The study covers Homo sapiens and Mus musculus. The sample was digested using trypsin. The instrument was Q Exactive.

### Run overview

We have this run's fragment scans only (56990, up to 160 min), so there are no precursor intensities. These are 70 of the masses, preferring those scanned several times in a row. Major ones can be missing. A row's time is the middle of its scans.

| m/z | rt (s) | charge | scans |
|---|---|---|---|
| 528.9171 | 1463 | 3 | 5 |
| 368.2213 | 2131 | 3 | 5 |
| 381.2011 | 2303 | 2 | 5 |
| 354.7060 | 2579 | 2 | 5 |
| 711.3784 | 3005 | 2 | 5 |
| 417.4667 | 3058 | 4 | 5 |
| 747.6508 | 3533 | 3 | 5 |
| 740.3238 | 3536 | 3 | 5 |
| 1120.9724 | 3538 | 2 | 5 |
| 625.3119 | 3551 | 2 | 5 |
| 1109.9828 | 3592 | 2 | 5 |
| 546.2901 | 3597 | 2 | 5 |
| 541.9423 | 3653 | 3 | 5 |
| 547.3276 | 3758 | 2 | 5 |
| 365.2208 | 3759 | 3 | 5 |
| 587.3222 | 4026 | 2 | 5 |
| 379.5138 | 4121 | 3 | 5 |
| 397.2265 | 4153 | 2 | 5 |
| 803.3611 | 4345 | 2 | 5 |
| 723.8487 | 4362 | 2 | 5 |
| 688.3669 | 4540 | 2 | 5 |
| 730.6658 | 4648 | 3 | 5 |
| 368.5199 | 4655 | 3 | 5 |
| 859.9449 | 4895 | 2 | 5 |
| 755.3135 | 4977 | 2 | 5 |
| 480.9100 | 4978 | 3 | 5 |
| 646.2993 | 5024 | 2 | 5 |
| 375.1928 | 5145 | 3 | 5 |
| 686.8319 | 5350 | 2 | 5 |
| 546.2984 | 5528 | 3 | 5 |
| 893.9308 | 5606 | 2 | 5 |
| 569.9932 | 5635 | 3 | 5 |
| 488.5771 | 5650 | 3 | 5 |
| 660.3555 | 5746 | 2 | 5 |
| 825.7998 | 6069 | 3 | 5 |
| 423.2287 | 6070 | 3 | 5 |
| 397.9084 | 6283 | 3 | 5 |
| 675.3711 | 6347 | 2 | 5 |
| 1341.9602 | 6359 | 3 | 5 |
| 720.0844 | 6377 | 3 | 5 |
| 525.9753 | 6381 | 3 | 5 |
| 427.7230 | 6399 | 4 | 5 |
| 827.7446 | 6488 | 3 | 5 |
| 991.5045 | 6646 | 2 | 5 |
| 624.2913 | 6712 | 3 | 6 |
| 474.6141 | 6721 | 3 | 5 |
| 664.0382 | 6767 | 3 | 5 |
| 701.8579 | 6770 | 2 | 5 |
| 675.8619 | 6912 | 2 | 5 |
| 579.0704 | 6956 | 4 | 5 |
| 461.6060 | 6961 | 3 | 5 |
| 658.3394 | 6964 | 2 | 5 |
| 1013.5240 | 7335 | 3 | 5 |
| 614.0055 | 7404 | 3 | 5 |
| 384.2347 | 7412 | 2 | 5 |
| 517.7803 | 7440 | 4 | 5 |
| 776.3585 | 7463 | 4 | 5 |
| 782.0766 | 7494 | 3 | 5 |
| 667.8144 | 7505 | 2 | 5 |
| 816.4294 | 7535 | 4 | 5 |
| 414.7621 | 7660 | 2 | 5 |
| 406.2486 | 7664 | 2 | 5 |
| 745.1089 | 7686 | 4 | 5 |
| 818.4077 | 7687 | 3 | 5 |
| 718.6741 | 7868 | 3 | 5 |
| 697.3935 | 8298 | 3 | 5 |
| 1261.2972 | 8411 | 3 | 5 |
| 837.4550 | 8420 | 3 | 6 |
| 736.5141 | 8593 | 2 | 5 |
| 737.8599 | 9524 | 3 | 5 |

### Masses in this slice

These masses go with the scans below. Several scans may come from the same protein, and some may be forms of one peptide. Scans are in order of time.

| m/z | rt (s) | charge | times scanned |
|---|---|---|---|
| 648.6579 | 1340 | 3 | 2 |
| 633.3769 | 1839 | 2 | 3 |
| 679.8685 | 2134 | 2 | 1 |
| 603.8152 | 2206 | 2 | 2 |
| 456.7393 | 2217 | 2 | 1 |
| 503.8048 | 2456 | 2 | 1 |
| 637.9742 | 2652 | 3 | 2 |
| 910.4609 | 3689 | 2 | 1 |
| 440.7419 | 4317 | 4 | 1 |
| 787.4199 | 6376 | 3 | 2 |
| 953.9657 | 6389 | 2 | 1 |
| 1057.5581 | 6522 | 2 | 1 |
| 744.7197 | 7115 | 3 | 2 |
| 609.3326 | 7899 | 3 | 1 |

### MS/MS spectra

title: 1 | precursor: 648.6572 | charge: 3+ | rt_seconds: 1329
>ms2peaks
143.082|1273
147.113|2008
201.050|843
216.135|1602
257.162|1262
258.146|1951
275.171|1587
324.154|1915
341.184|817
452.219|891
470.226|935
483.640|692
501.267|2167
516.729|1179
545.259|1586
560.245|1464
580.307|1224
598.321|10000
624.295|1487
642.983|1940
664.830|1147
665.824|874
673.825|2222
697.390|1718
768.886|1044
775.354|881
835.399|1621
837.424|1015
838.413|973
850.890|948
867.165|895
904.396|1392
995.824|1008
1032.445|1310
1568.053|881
Assignment: AAQHHTEEQSKVPPEQK
Confidence: 99%
Protein: RNA-binding protein 28 (RBM28, Q9NW13)
Peak assignments:
- y5, 598.321
- b12++, 673.825
- y4, 501.267
- y1, 147.113
- y2-NH3, 258.146
- p-NH3+++, 642.983
- internal-PPE, 324.154
- y6, 697.390
- b15++, 835.399
- internal-SK, 216.135
- y2, 275.171
- b5, 545.259
- b11++, 624.295
- b10++, 560.245
- b8, 904.396
- b9, 1032.445
- b2, 143.082
- y2-H2O, 257.162
- y5-H2O, 580.307
- b9++, 516.729
- b12-H2O++, 664.830
- y13++, 768.886
- y14++, 837.424
- b7, 775.354

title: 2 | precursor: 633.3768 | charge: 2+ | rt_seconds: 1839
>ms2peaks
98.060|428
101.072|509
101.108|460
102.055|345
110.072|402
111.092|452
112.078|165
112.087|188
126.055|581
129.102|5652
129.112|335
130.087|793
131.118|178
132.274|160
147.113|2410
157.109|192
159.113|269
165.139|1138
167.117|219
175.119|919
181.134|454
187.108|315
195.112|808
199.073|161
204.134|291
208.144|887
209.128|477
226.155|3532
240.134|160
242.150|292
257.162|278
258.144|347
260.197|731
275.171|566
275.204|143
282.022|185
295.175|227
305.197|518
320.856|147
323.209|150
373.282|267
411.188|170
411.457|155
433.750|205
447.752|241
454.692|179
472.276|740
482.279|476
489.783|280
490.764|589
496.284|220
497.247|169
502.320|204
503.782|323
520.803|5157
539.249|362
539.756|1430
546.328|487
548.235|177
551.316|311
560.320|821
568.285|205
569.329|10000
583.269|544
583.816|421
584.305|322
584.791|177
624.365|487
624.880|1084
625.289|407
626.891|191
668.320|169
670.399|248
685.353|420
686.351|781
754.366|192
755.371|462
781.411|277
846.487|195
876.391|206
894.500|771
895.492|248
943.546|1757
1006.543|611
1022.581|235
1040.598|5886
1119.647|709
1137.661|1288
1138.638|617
Assignment: KPPPSKEELLK
Confidence: 99%
Protein: Eukaryotic translation initiation factor 4 gamma 2 (EIF4G2, P78344)
Peak assignments:
- y10++, 569.329
- y9, 1040.598
- y1-H2O, 129.102
- y9++, 520.803
- b2, 226.155
- y1, 147.113
- y8, 943.546
- y10, 1137.661
- b2-H2O, 208.144
- b10++, 560.320
- internal-PP, 195.112
- y1-NH3, 130.087
- y8++, 472.276
- y2, 260.197
- b10, 1119.647
- b3-H2O, 305.197
- p-H2O++, 624.365
- b2-NH3, 209.128
- a1, 101.108
- internal-KE, 258.144
- immonium E, 102.055
- b9++, 503.782
- b10-H2O++, 551.316
- y3, 373.282
- y9-H2O, 1022.581
- internal-PP-CO, 167.117
- y4, 502.320
- y7, 846.487
- internal-PPSKEE, 668.320
- internal-KE-H2O, 240.134
- b3, 323.209

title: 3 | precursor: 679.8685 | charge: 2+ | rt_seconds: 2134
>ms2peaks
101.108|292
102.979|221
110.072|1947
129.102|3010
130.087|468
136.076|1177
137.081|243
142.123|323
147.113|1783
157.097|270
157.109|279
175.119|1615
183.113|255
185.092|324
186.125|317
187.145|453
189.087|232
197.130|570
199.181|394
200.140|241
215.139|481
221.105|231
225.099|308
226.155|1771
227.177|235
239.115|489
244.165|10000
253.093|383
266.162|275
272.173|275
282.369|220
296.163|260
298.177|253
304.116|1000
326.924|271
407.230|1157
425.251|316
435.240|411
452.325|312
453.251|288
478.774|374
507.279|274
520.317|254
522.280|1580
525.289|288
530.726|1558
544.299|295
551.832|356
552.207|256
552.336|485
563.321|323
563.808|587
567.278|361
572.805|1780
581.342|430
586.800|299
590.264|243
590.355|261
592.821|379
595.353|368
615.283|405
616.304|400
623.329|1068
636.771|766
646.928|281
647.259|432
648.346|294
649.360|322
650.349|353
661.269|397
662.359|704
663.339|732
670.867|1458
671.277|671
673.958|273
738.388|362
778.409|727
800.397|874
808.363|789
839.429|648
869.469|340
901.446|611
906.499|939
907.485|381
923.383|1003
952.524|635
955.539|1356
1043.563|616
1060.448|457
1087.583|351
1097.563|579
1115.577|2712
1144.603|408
Assignment: LTTHKEELYPK
Confidence: 99%
Protein: Protein misato homolog 1 (MSTO1, Q9BUK6)
Peak assignments:
- y2, 244.165
- y1-H2O, 129.102
- b9, 1115.577
- immonium H, 110.072
- y1, 147.113
- y9++, 572.805
- y2-H2O, 226.155
- y8++, 522.280
- p-H2O++, 670.867
- immonium Y, 136.076
- y3, 407.230
- y10++, 623.329
- y7, 906.499
- y6, 778.409
- b7, 839.429
- b8, 952.524
- y8, 1043.563
- y9-H2O++, 563.808
- b9-H2O, 1097.563
- b2-H2O, 197.130
- internal-TH, 239.115
- b2, 215.139
- y1-NH3, 130.087
- a2, 187.145
- b5, 581.342
- b4-H2O, 435.240
- y9, 1144.603
- a9, 1087.583
- y5, 649.360
- a4, 425.251
- immonium K, 101.108
- b4, 453.251
- internal-HK, 266.162
- y4, 520.317
- b3-H2O, 298.177
- immonium Y M+1, 137.081
- internal-TH-H2O, 221.105

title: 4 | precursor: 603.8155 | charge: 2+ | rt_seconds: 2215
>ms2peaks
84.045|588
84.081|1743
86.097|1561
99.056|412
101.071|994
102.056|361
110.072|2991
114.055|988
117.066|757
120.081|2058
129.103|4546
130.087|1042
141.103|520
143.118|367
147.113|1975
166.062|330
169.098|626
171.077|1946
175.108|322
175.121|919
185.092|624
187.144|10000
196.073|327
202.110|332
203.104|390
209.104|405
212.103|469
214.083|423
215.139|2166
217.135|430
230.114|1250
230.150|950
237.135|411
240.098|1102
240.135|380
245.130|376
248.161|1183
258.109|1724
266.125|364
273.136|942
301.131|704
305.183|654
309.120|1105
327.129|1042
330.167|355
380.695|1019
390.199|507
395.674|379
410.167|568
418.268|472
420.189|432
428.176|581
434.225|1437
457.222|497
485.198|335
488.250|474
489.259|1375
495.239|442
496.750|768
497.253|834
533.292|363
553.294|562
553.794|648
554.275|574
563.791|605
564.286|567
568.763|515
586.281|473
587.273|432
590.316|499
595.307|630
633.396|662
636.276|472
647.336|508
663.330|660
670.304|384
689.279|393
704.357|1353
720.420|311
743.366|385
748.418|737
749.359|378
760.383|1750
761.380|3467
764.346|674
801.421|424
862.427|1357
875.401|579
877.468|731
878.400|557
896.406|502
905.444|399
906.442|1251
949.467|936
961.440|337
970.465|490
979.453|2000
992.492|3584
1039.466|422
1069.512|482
Assignment: TLDEDSKLSAK
Confidence: 95%
Protein: DEP domain-containing protein 7 (DEPDC7, Q96QD5)
Peak assignments:
- a2, 187.144
- y1-H2O, 129.103
- y9, 992.492
- b2, 215.139
- y1, 147.113
- immonium K-NH3, 84.081
- immonium L/I, 86.097
- y1-NH3, 130.087
- y9++ M+1, 497.253
- y9++, 496.750
- y7, 748.418
- y8, 877.468
- y6, 633.396
- y3, 305.183
- y10++ M+1, 553.794
- p-NH3++, 595.307
- immonium E-H2O, 84.045
- y10++, 553.294
- y4, 418.268
- b9++, 495.239
- immonium E, 102.056
- b3, 330.167

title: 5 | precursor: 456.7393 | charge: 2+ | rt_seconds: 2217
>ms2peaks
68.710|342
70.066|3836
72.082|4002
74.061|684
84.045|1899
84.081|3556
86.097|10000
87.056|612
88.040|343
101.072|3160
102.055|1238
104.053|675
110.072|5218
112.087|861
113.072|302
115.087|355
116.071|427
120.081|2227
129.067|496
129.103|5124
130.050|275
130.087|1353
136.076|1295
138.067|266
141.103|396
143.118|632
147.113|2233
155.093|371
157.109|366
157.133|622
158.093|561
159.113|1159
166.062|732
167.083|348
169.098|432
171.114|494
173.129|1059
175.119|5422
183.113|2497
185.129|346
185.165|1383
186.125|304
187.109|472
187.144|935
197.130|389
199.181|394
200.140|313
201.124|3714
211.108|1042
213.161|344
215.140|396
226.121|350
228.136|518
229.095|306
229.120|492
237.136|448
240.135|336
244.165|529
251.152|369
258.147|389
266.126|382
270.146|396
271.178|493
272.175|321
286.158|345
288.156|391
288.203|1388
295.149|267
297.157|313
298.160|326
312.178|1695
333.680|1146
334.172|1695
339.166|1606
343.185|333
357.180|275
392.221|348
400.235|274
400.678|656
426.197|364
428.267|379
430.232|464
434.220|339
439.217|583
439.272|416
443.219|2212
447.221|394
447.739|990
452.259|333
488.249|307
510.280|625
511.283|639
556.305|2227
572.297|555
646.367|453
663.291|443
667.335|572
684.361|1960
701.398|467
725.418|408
Assignment: EVQLMHR
Confidence: 99%
Protein: Lethal(2) giant larvae protein homolog 1 (LLGL1, Q15334)
Peak assignments:
- immonium L/I, 86.097
- y1, 175.119
- immonium H, 110.072
- immonium V, 72.082
- a2, 201.124
- immonium Q, 101.072
- y4, 556.305
- y3, 443.219
- y5, 684.361
- immonium E-H2O, 84.045
- y2, 312.178
- y5-NH3++, 334.172
- b3-H2O, 339.166
- a1, 102.055
- b2-H2O, 211.108
- p-H2O++, 447.739
- immonium R-NH3, 112.087
- immonium M, 104.053
- y5-NH3, 667.335
- y1-NH3, 158.093
- internal-VQ, 228.136
- b2, 229.120
- y4-NH3++, 270.146
- y1-H2O, 157.109
- y3-NH3, 426.197
- y6++, 392.221
- b4-H2O, 452.259
- internal-VQ-CO, 200.140
- b3, 357.180
- y2-NH3, 295.149

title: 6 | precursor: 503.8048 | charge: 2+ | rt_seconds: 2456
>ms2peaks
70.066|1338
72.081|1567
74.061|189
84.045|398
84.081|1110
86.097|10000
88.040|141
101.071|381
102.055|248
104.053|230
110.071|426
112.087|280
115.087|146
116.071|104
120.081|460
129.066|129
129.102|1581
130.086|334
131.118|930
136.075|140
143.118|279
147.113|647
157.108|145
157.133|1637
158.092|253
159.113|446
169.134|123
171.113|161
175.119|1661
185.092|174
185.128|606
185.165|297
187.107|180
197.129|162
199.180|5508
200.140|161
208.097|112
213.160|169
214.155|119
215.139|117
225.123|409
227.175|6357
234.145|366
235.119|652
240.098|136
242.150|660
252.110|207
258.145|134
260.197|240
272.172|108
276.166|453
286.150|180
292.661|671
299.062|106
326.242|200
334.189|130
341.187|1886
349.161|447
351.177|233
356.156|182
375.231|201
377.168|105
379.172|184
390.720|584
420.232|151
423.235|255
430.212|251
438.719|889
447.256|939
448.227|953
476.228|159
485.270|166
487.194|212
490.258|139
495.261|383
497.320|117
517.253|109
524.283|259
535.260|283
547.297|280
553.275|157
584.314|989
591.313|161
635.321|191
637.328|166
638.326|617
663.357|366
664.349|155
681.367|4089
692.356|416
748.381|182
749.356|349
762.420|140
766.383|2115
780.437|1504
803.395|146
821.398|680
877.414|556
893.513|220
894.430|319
Assignment: IIVPHNVSK
Confidence: 99%
Protein: Enhancer of mRNA-decapping protein 3 (EDC3, Q96F86)
Peak assignments:
- immonium L/I, 86.097
- b2, 227.175
- a2, 199.180
- y6, 681.367
- y6++, 341.187
- y1-H2O, 129.102
- immonium V, 72.081
- y7, 780.437
- immonium P, 70.066
- immonium K-NH3, 84.081
- y5, 584.314
- internal-VPHN, 448.227
- y4, 447.256
- y5++, 292.661
- internal-PH, 235.119
- y1, 147.113
- y7++, 390.720
- internal-PHN, 349.161
- internal-VS-CO, 159.113
- immonium H, 110.071
- y2, 234.145
- y6-H2O, 663.357
- y1-NH3, 130.086
- internal-IV-CO, 185.165
- internal-PHNVS, 535.260
- internal-HNV, 351.177
- y8, 893.513
- internal-HN, 252.110
- b3, 326.242
- internal-VS, 187.107
- internal-IV, 213.160
- internal-VP, 197.129
- y7-H2O, 762.420
- internal-VPH, 334.189
- internal-VP-CO, 169.134
Another precursor seems to contribute: IQQNTFTR, 2+, precursor 504.27. Ions: y1 175.119, b2 242.150, y2 276.166, y3 423.235, y4 524.283, y5 638.326, y6 766.383

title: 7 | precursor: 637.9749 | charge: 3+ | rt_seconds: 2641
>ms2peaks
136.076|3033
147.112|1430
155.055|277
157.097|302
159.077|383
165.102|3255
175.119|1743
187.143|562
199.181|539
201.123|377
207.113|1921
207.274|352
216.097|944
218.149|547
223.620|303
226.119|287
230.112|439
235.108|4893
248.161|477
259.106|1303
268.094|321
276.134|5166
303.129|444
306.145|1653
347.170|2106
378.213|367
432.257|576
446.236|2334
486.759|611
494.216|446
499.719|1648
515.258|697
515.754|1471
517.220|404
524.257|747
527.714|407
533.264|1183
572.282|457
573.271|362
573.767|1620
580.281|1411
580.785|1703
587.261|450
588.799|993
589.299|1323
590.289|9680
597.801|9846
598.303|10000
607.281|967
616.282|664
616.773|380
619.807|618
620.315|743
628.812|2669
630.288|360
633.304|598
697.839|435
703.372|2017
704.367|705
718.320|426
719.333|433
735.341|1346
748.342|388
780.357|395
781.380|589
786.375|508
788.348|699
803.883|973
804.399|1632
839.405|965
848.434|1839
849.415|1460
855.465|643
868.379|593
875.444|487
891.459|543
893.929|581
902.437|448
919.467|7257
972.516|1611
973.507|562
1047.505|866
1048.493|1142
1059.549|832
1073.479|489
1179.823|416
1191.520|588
Assignment: YAAPDKNSSSSTIGSPSSR
Confidence: 99%
Protein: Intermembrane lipid transfer protein VPS13D (VPS13D, Q5THJ4)
Peak assignments:
- y6, 590.289
- b2, 235.108
- immonium Y, 136.076
- y4, 446.236
- y7, 703.372
- a2, 207.113
- y1, 175.119
- b3, 306.145
- y5, 533.264
- y11-NH3, 1048.493
- y16++, 803.883
- y17++, 839.405
- y11-H2O, 1047.505
- y11-H2O++, 524.257
- y5-H2O, 515.258
- b12-H2O, 1191.520
- y9, 891.459
- y6-H2O, 572.282
- y4++, 223.620

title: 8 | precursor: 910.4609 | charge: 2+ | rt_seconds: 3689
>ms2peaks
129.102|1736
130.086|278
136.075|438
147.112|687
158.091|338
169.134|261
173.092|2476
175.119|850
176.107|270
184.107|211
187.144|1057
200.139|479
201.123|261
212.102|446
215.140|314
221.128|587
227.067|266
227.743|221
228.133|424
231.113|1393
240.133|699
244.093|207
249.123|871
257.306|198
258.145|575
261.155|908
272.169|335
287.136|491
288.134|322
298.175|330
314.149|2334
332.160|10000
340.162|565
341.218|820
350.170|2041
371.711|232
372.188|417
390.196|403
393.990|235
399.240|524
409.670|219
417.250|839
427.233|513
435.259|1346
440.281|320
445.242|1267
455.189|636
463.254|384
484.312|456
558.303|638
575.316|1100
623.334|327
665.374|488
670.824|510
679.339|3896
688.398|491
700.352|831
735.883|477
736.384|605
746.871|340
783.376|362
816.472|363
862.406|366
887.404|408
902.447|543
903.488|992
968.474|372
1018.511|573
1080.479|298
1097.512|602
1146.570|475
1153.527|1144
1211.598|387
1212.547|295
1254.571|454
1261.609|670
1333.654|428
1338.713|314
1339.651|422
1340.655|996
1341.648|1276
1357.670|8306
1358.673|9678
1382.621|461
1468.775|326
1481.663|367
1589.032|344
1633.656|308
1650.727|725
Assignment: FTTIPNQDSQLGKENK
Confidence: 99%
Protein: DEP domain-containing protein 7 (DEPDC7, Q96QD5)
Peak assignments:
- b3-H2O, 332.160
- y12 M+1, 1358.673
- y12, 1357.670
- y12++, 679.339
- b3, 350.170
- y1-H2O, 129.102
- b2-H2O, 231.113
- a4, 435.259
- y12-NH3 M+1, 1341.648
- b4-H2O, 445.242
- y5, 575.316
- internal-TI-CO, 187.144
- y12-NH3, 1340.655
- y8, 903.488
- y2, 261.155
- b2, 249.123
- internal-KE-H2O, 240.133
- y1, 147.112
- internal-PNQD, 455.189
- y13++ M+1, 736.384
- a2, 221.128
- internal-KE, 258.145
- y9, 1018.511
- internal-PNQ, 340.162
- y12-NH3++, 670.824
- y6, 688.398
- y13++, 735.883
- y10, 1146.570
- internal-PN, 212.102
- y12-H2O, 1339.651
- y3-H2O, 372.188
- y3, 390.196
- b4, 463.254
- internal-TI, 215.140
- y1-NH3, 130.086
- internal-PN-CO, 184.107
- internal-QD, 244.093

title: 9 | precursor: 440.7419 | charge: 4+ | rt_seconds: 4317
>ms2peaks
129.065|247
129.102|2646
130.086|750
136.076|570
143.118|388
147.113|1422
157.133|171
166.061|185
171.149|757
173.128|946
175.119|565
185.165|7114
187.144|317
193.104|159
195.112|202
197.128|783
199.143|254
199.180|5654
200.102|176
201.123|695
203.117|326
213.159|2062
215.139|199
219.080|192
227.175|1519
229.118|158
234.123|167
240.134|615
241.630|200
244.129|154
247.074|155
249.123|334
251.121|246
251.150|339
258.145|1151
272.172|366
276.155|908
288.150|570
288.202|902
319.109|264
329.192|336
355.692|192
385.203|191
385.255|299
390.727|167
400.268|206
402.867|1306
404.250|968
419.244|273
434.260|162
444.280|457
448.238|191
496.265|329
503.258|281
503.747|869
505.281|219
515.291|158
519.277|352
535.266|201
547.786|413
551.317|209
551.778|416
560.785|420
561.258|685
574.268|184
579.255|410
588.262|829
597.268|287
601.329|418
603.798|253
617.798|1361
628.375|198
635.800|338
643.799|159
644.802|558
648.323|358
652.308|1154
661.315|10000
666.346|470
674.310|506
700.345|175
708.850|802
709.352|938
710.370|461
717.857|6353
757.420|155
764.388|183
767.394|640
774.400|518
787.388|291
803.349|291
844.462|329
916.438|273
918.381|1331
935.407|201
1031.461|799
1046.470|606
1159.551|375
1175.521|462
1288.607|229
Assignment: VIILSLDRSDEDKEK
Confidence: 99%
Protein: Eukaryotic translation initiation factor 4 gamma 2 (EIF4G2, P78344)
Peak assignments:
- y11++, 661.315
- a2, 185.165
- y12++, 717.857
- internal-II-CO, 199.180
- y1-H2O, 129.102
- b2, 213.159
- internal-II, 227.175
- y1, 147.113
- y10++, 617.798
- y11-H2O++, 652.308
- y2-H2O, 258.145
- y3, 404.250
- internal-LS-CO, 173.128
- y12-H2O++ M+1, 709.352
- y2, 276.155
- y8++, 503.747
- y12-H2O++, 708.850
- y1-NH3, 130.086
- internal-LS, 201.123
- y9++, 561.258
- y13++, 774.400
- y5, 648.323
- y4, 519.277
- internal-LD, 229.118
- internal-DK, 244.129

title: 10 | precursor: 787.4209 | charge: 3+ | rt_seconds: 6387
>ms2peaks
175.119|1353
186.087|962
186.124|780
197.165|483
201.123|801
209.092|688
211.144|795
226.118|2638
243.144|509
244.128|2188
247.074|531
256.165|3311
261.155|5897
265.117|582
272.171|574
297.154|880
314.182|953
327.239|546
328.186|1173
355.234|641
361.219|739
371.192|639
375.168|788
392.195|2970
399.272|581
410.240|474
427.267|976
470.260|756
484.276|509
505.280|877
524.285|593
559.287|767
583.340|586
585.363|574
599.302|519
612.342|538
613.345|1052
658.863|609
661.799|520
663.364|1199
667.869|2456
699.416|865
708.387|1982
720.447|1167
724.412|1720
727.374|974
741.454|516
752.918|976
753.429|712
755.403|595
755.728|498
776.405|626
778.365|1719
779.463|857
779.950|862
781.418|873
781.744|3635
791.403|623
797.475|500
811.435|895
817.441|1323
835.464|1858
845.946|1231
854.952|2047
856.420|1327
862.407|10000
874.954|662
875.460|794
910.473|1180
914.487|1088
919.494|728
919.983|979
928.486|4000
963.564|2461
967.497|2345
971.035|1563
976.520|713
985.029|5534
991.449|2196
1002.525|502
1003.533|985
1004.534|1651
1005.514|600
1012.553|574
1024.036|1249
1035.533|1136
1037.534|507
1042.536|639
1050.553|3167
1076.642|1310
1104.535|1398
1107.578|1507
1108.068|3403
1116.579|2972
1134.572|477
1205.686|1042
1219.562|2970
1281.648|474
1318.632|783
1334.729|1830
Assignment: KGQLNADEISLRPAQSFLMNK
Confidence: 99%
Protein: Eukaryotic translation initiation factor 4 gamma 2 (EIF4G2, P78344)
Peak assignments:
- y2, 261.155
- b18++, 985.029
- b17++, 928.486
- p-NH3+++, 781.744
- y20-NH3++, 1108.068
- b19++, 1050.553
- y20++, 1116.579
- y3, 392.195
- y17++, 967.497
- y2-NH3, 244.128
- b16++, 854.952
- b20++, 1107.578
- b8, 856.420
- y14++, 817.441
- y18++, 1024.036
- b16-H2O++, 845.946
- b12++, 663.364
- y16++, 910.473
- y9, 1035.533
- b17-NH3++, 919.983
- y13++, 752.918
- b4, 427.267
- b7, 727.374
- internal-GQ, 186.087
- b3, 314.182
- b15++, 811.435
- b3-NH3, 297.154
- y4, 505.280
- p-H2O+++, 781.418
- internal-IS, 201.123
- y15++ M+1, 875.460
- y3-NH3, 375.168
- b2, 186.124
- b18-NH3++, 976.520
- y15++, 874.954
- b5-NH3, 524.285
- a4, 399.272
- b6, 612.342
- y2-H2O, 243.144
- b4-NH3, 410.240
Another precursor seems to contribute: AALVDLEPGTMDSVR, 2+, precursor 787.40. Ions: y1 175.119, b3 256.165, b4 355.234, y3 361.219, b5 470.260, y8 862.407, y9 991.449, y10 1104.535, y11 1219.562, y12 1318.632

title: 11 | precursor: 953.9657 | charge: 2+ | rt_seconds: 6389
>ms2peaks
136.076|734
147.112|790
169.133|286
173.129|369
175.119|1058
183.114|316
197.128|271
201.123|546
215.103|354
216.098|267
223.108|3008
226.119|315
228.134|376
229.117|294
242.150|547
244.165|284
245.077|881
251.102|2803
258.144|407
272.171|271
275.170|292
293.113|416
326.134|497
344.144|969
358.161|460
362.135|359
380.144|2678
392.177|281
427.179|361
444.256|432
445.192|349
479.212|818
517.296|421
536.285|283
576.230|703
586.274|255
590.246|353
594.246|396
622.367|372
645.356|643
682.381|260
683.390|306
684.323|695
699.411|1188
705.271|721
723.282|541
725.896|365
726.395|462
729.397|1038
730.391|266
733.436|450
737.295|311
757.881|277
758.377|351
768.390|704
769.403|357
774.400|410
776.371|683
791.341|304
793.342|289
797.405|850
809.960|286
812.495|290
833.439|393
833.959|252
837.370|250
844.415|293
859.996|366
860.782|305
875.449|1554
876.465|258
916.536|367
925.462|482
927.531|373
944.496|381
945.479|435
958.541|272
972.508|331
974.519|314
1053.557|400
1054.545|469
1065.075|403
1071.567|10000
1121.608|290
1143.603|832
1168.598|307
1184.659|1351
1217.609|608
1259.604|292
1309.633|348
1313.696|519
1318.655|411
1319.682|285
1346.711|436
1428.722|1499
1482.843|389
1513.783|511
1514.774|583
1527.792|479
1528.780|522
Assignment: SYEVDELPVTEQELQK
Confidence: 99%
Protein: Intermembrane lipid transfer protein VPS13D (VPS13D, Q5THJ4)
Peak assignments:
- y9, 1071.567
- a2, 223.108
- b2, 251.102
- b3, 380.144
- y7, 875.449
- y12, 1428.722
- y10, 1184.659
- internal-EVD, 344.144
- internal-DE, 245.077
- b4, 479.212
- y1, 147.112
- immonium Y, 136.076
- b6-H2O, 705.271
- b5-H2O, 576.230
- internal-PVTEQE, 684.323
- y5, 645.356
- internal-LQ, 242.150
- internal-VT, 201.123
- b6, 723.282
- y11, 1313.696
- internal-EVD-H2O, 326.134
- y13, 1527.792
- y9-NH3, 1054.545
- internal-DEL, 358.161
- y4, 517.296
- internal-YE, 293.113
- y6, 774.400
- y2-NH3, 258.144
- y9-H2O, 1053.557
- b5, 594.246
- internal-VT-CO, 173.129
- b3-H2O, 362.135
- internal-VD, 215.103
- internal-VT-H2O, 183.114
- y8, 974.519
- internal-EV, 229.117
- y2, 275.170
- internal-PV-CO, 169.133
- y9++, 536.285
- internal-PV, 197.128

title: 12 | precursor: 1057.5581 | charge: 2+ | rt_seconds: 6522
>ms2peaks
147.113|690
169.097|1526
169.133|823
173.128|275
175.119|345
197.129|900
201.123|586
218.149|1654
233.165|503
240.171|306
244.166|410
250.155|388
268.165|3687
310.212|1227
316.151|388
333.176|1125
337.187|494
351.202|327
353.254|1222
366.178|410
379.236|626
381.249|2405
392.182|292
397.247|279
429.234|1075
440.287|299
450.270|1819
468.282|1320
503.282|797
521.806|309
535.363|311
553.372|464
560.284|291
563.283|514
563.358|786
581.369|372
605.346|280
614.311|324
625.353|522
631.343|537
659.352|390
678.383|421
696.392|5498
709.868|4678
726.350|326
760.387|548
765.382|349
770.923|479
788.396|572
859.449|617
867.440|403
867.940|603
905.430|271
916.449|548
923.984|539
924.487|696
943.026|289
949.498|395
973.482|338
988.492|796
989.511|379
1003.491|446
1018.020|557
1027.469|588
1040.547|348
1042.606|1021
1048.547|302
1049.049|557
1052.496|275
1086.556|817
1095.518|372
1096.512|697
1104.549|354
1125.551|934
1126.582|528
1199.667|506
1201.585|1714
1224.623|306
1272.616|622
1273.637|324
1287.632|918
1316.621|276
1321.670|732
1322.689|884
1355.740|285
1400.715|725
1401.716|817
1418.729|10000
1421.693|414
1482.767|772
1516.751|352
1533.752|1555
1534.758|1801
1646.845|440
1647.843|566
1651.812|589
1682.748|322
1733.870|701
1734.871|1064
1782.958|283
Assignment: APVLSIDPPVHEVEQGIDAK
Confidence: 99%
Protein: Enhancer of mRNA-decapping protein 3 (EDC3, Q96F86)
Peak assignments:
- y13, 1418.729
- b7, 696.392
- y13++, 709.868
- b3, 268.165
- b4, 381.249
- b5-H2O, 450.270
- y14 M+1, 1534.758
- y2, 218.149
- y14, 1533.752
- b2, 169.097
- b5, 468.282
- internal-PVL, 310.212
- a4, 353.254
- y3, 333.176
- y4-NH3, 429.234
- y16 M+1, 1734.871
- y10, 1125.551
- internal-PV, 197.129
- internal-PV-CO, 169.133
- y13-NH3, 1401.716
- y5, 503.282
- y9, 988.492
- b6-H2O, 563.358
- y12, 1321.670
- y13-H2O, 1400.715
- y16, 1733.870
- y17++ M+1, 924.487
- y1, 147.113
- y8, 859.449
- y16++ M+1, 867.940
- y2-NH3, 201.123
- y15 M+1, 1647.843
- p-NH3++, 1049.049
- y7, 760.387
- y17++, 923.984
- y6, 631.343
- internal-PVLSID, 625.353
- y10++, 563.283
- a6, 553.372
- y15, 1646.845
- b7-H2O, 678.383
- internal-VHE, 366.178
- y16++, 867.440
- internal-PPVHEV, 659.352
- b3-H2O, 250.155
- y3-NH3, 316.151
- b6, 581.369
- y6-NH3, 614.311
- a3, 240.171
- y11, 1224.623
- p-H2O++, 1048.547
- a5, 440.287
- internal-PPVHE, 560.284
- internal-PVLS, 397.247

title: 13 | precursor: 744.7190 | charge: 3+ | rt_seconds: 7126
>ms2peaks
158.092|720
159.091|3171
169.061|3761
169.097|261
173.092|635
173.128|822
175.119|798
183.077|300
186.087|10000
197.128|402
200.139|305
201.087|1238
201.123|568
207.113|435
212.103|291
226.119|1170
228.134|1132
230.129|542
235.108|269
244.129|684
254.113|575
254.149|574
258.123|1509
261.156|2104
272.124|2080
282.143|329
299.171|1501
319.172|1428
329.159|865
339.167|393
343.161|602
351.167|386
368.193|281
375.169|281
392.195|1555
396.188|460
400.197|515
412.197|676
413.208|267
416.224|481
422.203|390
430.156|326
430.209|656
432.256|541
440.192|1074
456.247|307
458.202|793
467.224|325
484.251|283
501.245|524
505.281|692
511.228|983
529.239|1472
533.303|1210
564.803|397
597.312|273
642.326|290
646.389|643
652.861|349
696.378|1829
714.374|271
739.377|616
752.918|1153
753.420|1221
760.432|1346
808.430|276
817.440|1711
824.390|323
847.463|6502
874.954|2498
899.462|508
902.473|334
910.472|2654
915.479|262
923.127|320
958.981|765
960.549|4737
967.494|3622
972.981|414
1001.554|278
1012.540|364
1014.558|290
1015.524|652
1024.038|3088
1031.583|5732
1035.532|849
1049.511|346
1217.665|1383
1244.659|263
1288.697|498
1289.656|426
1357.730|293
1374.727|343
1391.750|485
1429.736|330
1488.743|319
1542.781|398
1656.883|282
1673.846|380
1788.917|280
Compared with scan 10, the neutral mass is about 128.11 Da lighter. The peaks in common include scan 10's y4, y9, y13++, y14++, y15++, y16++, y17++ and y18++.
Assignment: GQLNADEISLRPAQSFLMNK
Confidence: 99%
Protein: Eukaryotic translation initiation factor 4 gamma 2 (EIF4G2, P78344)
Peak assignments:
- b2, 186.087
- b2-NH3, 169.061
- y17++, 967.494
- y18++, 1024.038
- y16++, 910.472
- y15++, 874.954
- y2, 261.156
- y12++, 696.378
- y14++, 817.440
- y3, 392.195
- b3, 299.171
- y13++ M+1, 753.420
- y13++, 752.918
- internal-LN, 228.134
- y9, 1035.532
- internal-IS-CO, 173.128
- y17-NH3++, 958.981
- a2, 158.092
- y4, 505.281
- y2-NH3, 244.129
- y18-NH3++, 1015.524
- y6, 739.377
- internal-IS, 201.123
- y12, 1391.750
- b4-NH3, 396.188
- internal-SF-CO, 207.113
- y11++, 652.861
- y12-NH3, 1374.727
- b3-NH3, 282.143
- internal-NADE, 430.156
- b5-NH3, 467.224
- internal-LN-CO, 200.139
- b5, 484.251
- y3-NH3, 375.169
- y14-H2O++, 808.430
- internal-SF, 235.108
- internal-PA, 169.097

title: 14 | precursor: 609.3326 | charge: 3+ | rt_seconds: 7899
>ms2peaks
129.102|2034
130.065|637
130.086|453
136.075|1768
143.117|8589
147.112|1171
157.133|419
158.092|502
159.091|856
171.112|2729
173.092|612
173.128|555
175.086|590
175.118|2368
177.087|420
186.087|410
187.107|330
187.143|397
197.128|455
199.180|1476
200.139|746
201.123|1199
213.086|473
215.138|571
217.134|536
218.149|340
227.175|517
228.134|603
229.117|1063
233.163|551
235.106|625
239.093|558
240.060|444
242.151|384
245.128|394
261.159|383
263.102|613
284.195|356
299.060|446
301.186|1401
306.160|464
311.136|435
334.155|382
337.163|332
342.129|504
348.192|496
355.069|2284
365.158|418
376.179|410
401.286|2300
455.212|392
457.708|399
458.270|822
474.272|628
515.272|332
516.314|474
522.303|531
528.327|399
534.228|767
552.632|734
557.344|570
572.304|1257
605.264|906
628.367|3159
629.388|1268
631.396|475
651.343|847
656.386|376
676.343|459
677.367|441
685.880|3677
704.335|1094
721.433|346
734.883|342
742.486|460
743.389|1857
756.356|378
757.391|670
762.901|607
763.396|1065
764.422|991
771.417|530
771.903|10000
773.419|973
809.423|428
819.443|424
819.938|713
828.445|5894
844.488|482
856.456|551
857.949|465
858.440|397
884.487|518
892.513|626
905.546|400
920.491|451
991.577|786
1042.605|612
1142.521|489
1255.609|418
Assignment: VAVATLTHEQM[+15.9949]IDLLR
Confidence: 90%
Protein: Signal-induced proliferation-associated 1-like protein 2 (SIPA1L2, Q9P2F8)
Peak assignments:
- a2, 143.117
- y14++, 828.445
- b2, 171.112
- y1, 175.118
- y3, 401.286
- y12++, 743.389
- y14+++, 552.632
- y14-H2O++ M+1, 819.938
- y1-NH3, 158.092
- y4, 516.314
- y14-H2O++, 819.443
- internal-AVA, 242.151

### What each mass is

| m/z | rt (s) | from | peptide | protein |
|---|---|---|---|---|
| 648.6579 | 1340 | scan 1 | AAQHHTEEQSKVPPEQK | RBM28 |
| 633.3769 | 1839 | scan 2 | KPPPSKEELLK | EIF4G2 |
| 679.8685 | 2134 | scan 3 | LTTHKEELYPK | MSTO1 |
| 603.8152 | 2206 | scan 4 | TLDEDSKLSAK | DEPDC7 |
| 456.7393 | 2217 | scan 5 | EVQLMHR | LLGL1 |
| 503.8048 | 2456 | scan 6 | IIVPHNVSK | EDC3 |
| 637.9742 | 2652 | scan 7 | YAAPDKNSSSSTIGSPSSR | VPS13D |
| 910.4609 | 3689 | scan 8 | FTTIPNQDSQLGKENK | DEPDC7 |
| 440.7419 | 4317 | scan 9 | VIILSLDRSDEDKEK | EIF4G2 |
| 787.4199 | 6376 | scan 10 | KGQLNADEISLRPAQSFLMNK | EIF4G2 |
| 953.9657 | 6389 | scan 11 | SYEVDELPVTEQELQK | VPS13D |
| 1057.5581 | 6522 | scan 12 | APVLSIDPPVHEVEQGIDAK | EDC3 |
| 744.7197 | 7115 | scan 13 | GQLNADEISLRPAQSFLMNK | EIF4G2 |
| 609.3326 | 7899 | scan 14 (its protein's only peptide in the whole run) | VAVATLTHEQM[+15.9949]IDLLR | SIPA1L2 (rests on one peptide) |

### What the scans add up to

- Scans 2, 9, 10 and 13: 4 peptides of Eukaryotic translation initiation factor 4 gamma 2 (EIF4G2, P78344). These scans cover residues 464-484, 536-546 and 585-599 of its 907 residues.
- Scans 4 and 8: 2 peptides of DEP domain-containing protein 7 (DEPDC7, Q96QD5). These scans cover residues 134-149 and 478-488 of its 511 residues.
- Scans 6 and 12: 2 peptides of Enhancer of mRNA-decapping protein 3 (EDC3, Q96F86). These scans cover residues 261-269 and 437-456 of its 508 residues.
- Scans 7 and 11: 2 peptides of Intermembrane lipid transfer protein VPS13D (VPS13D, Q5THJ4). These scans cover residues 2996-3014 and 3802-3817 of its 4388 residues.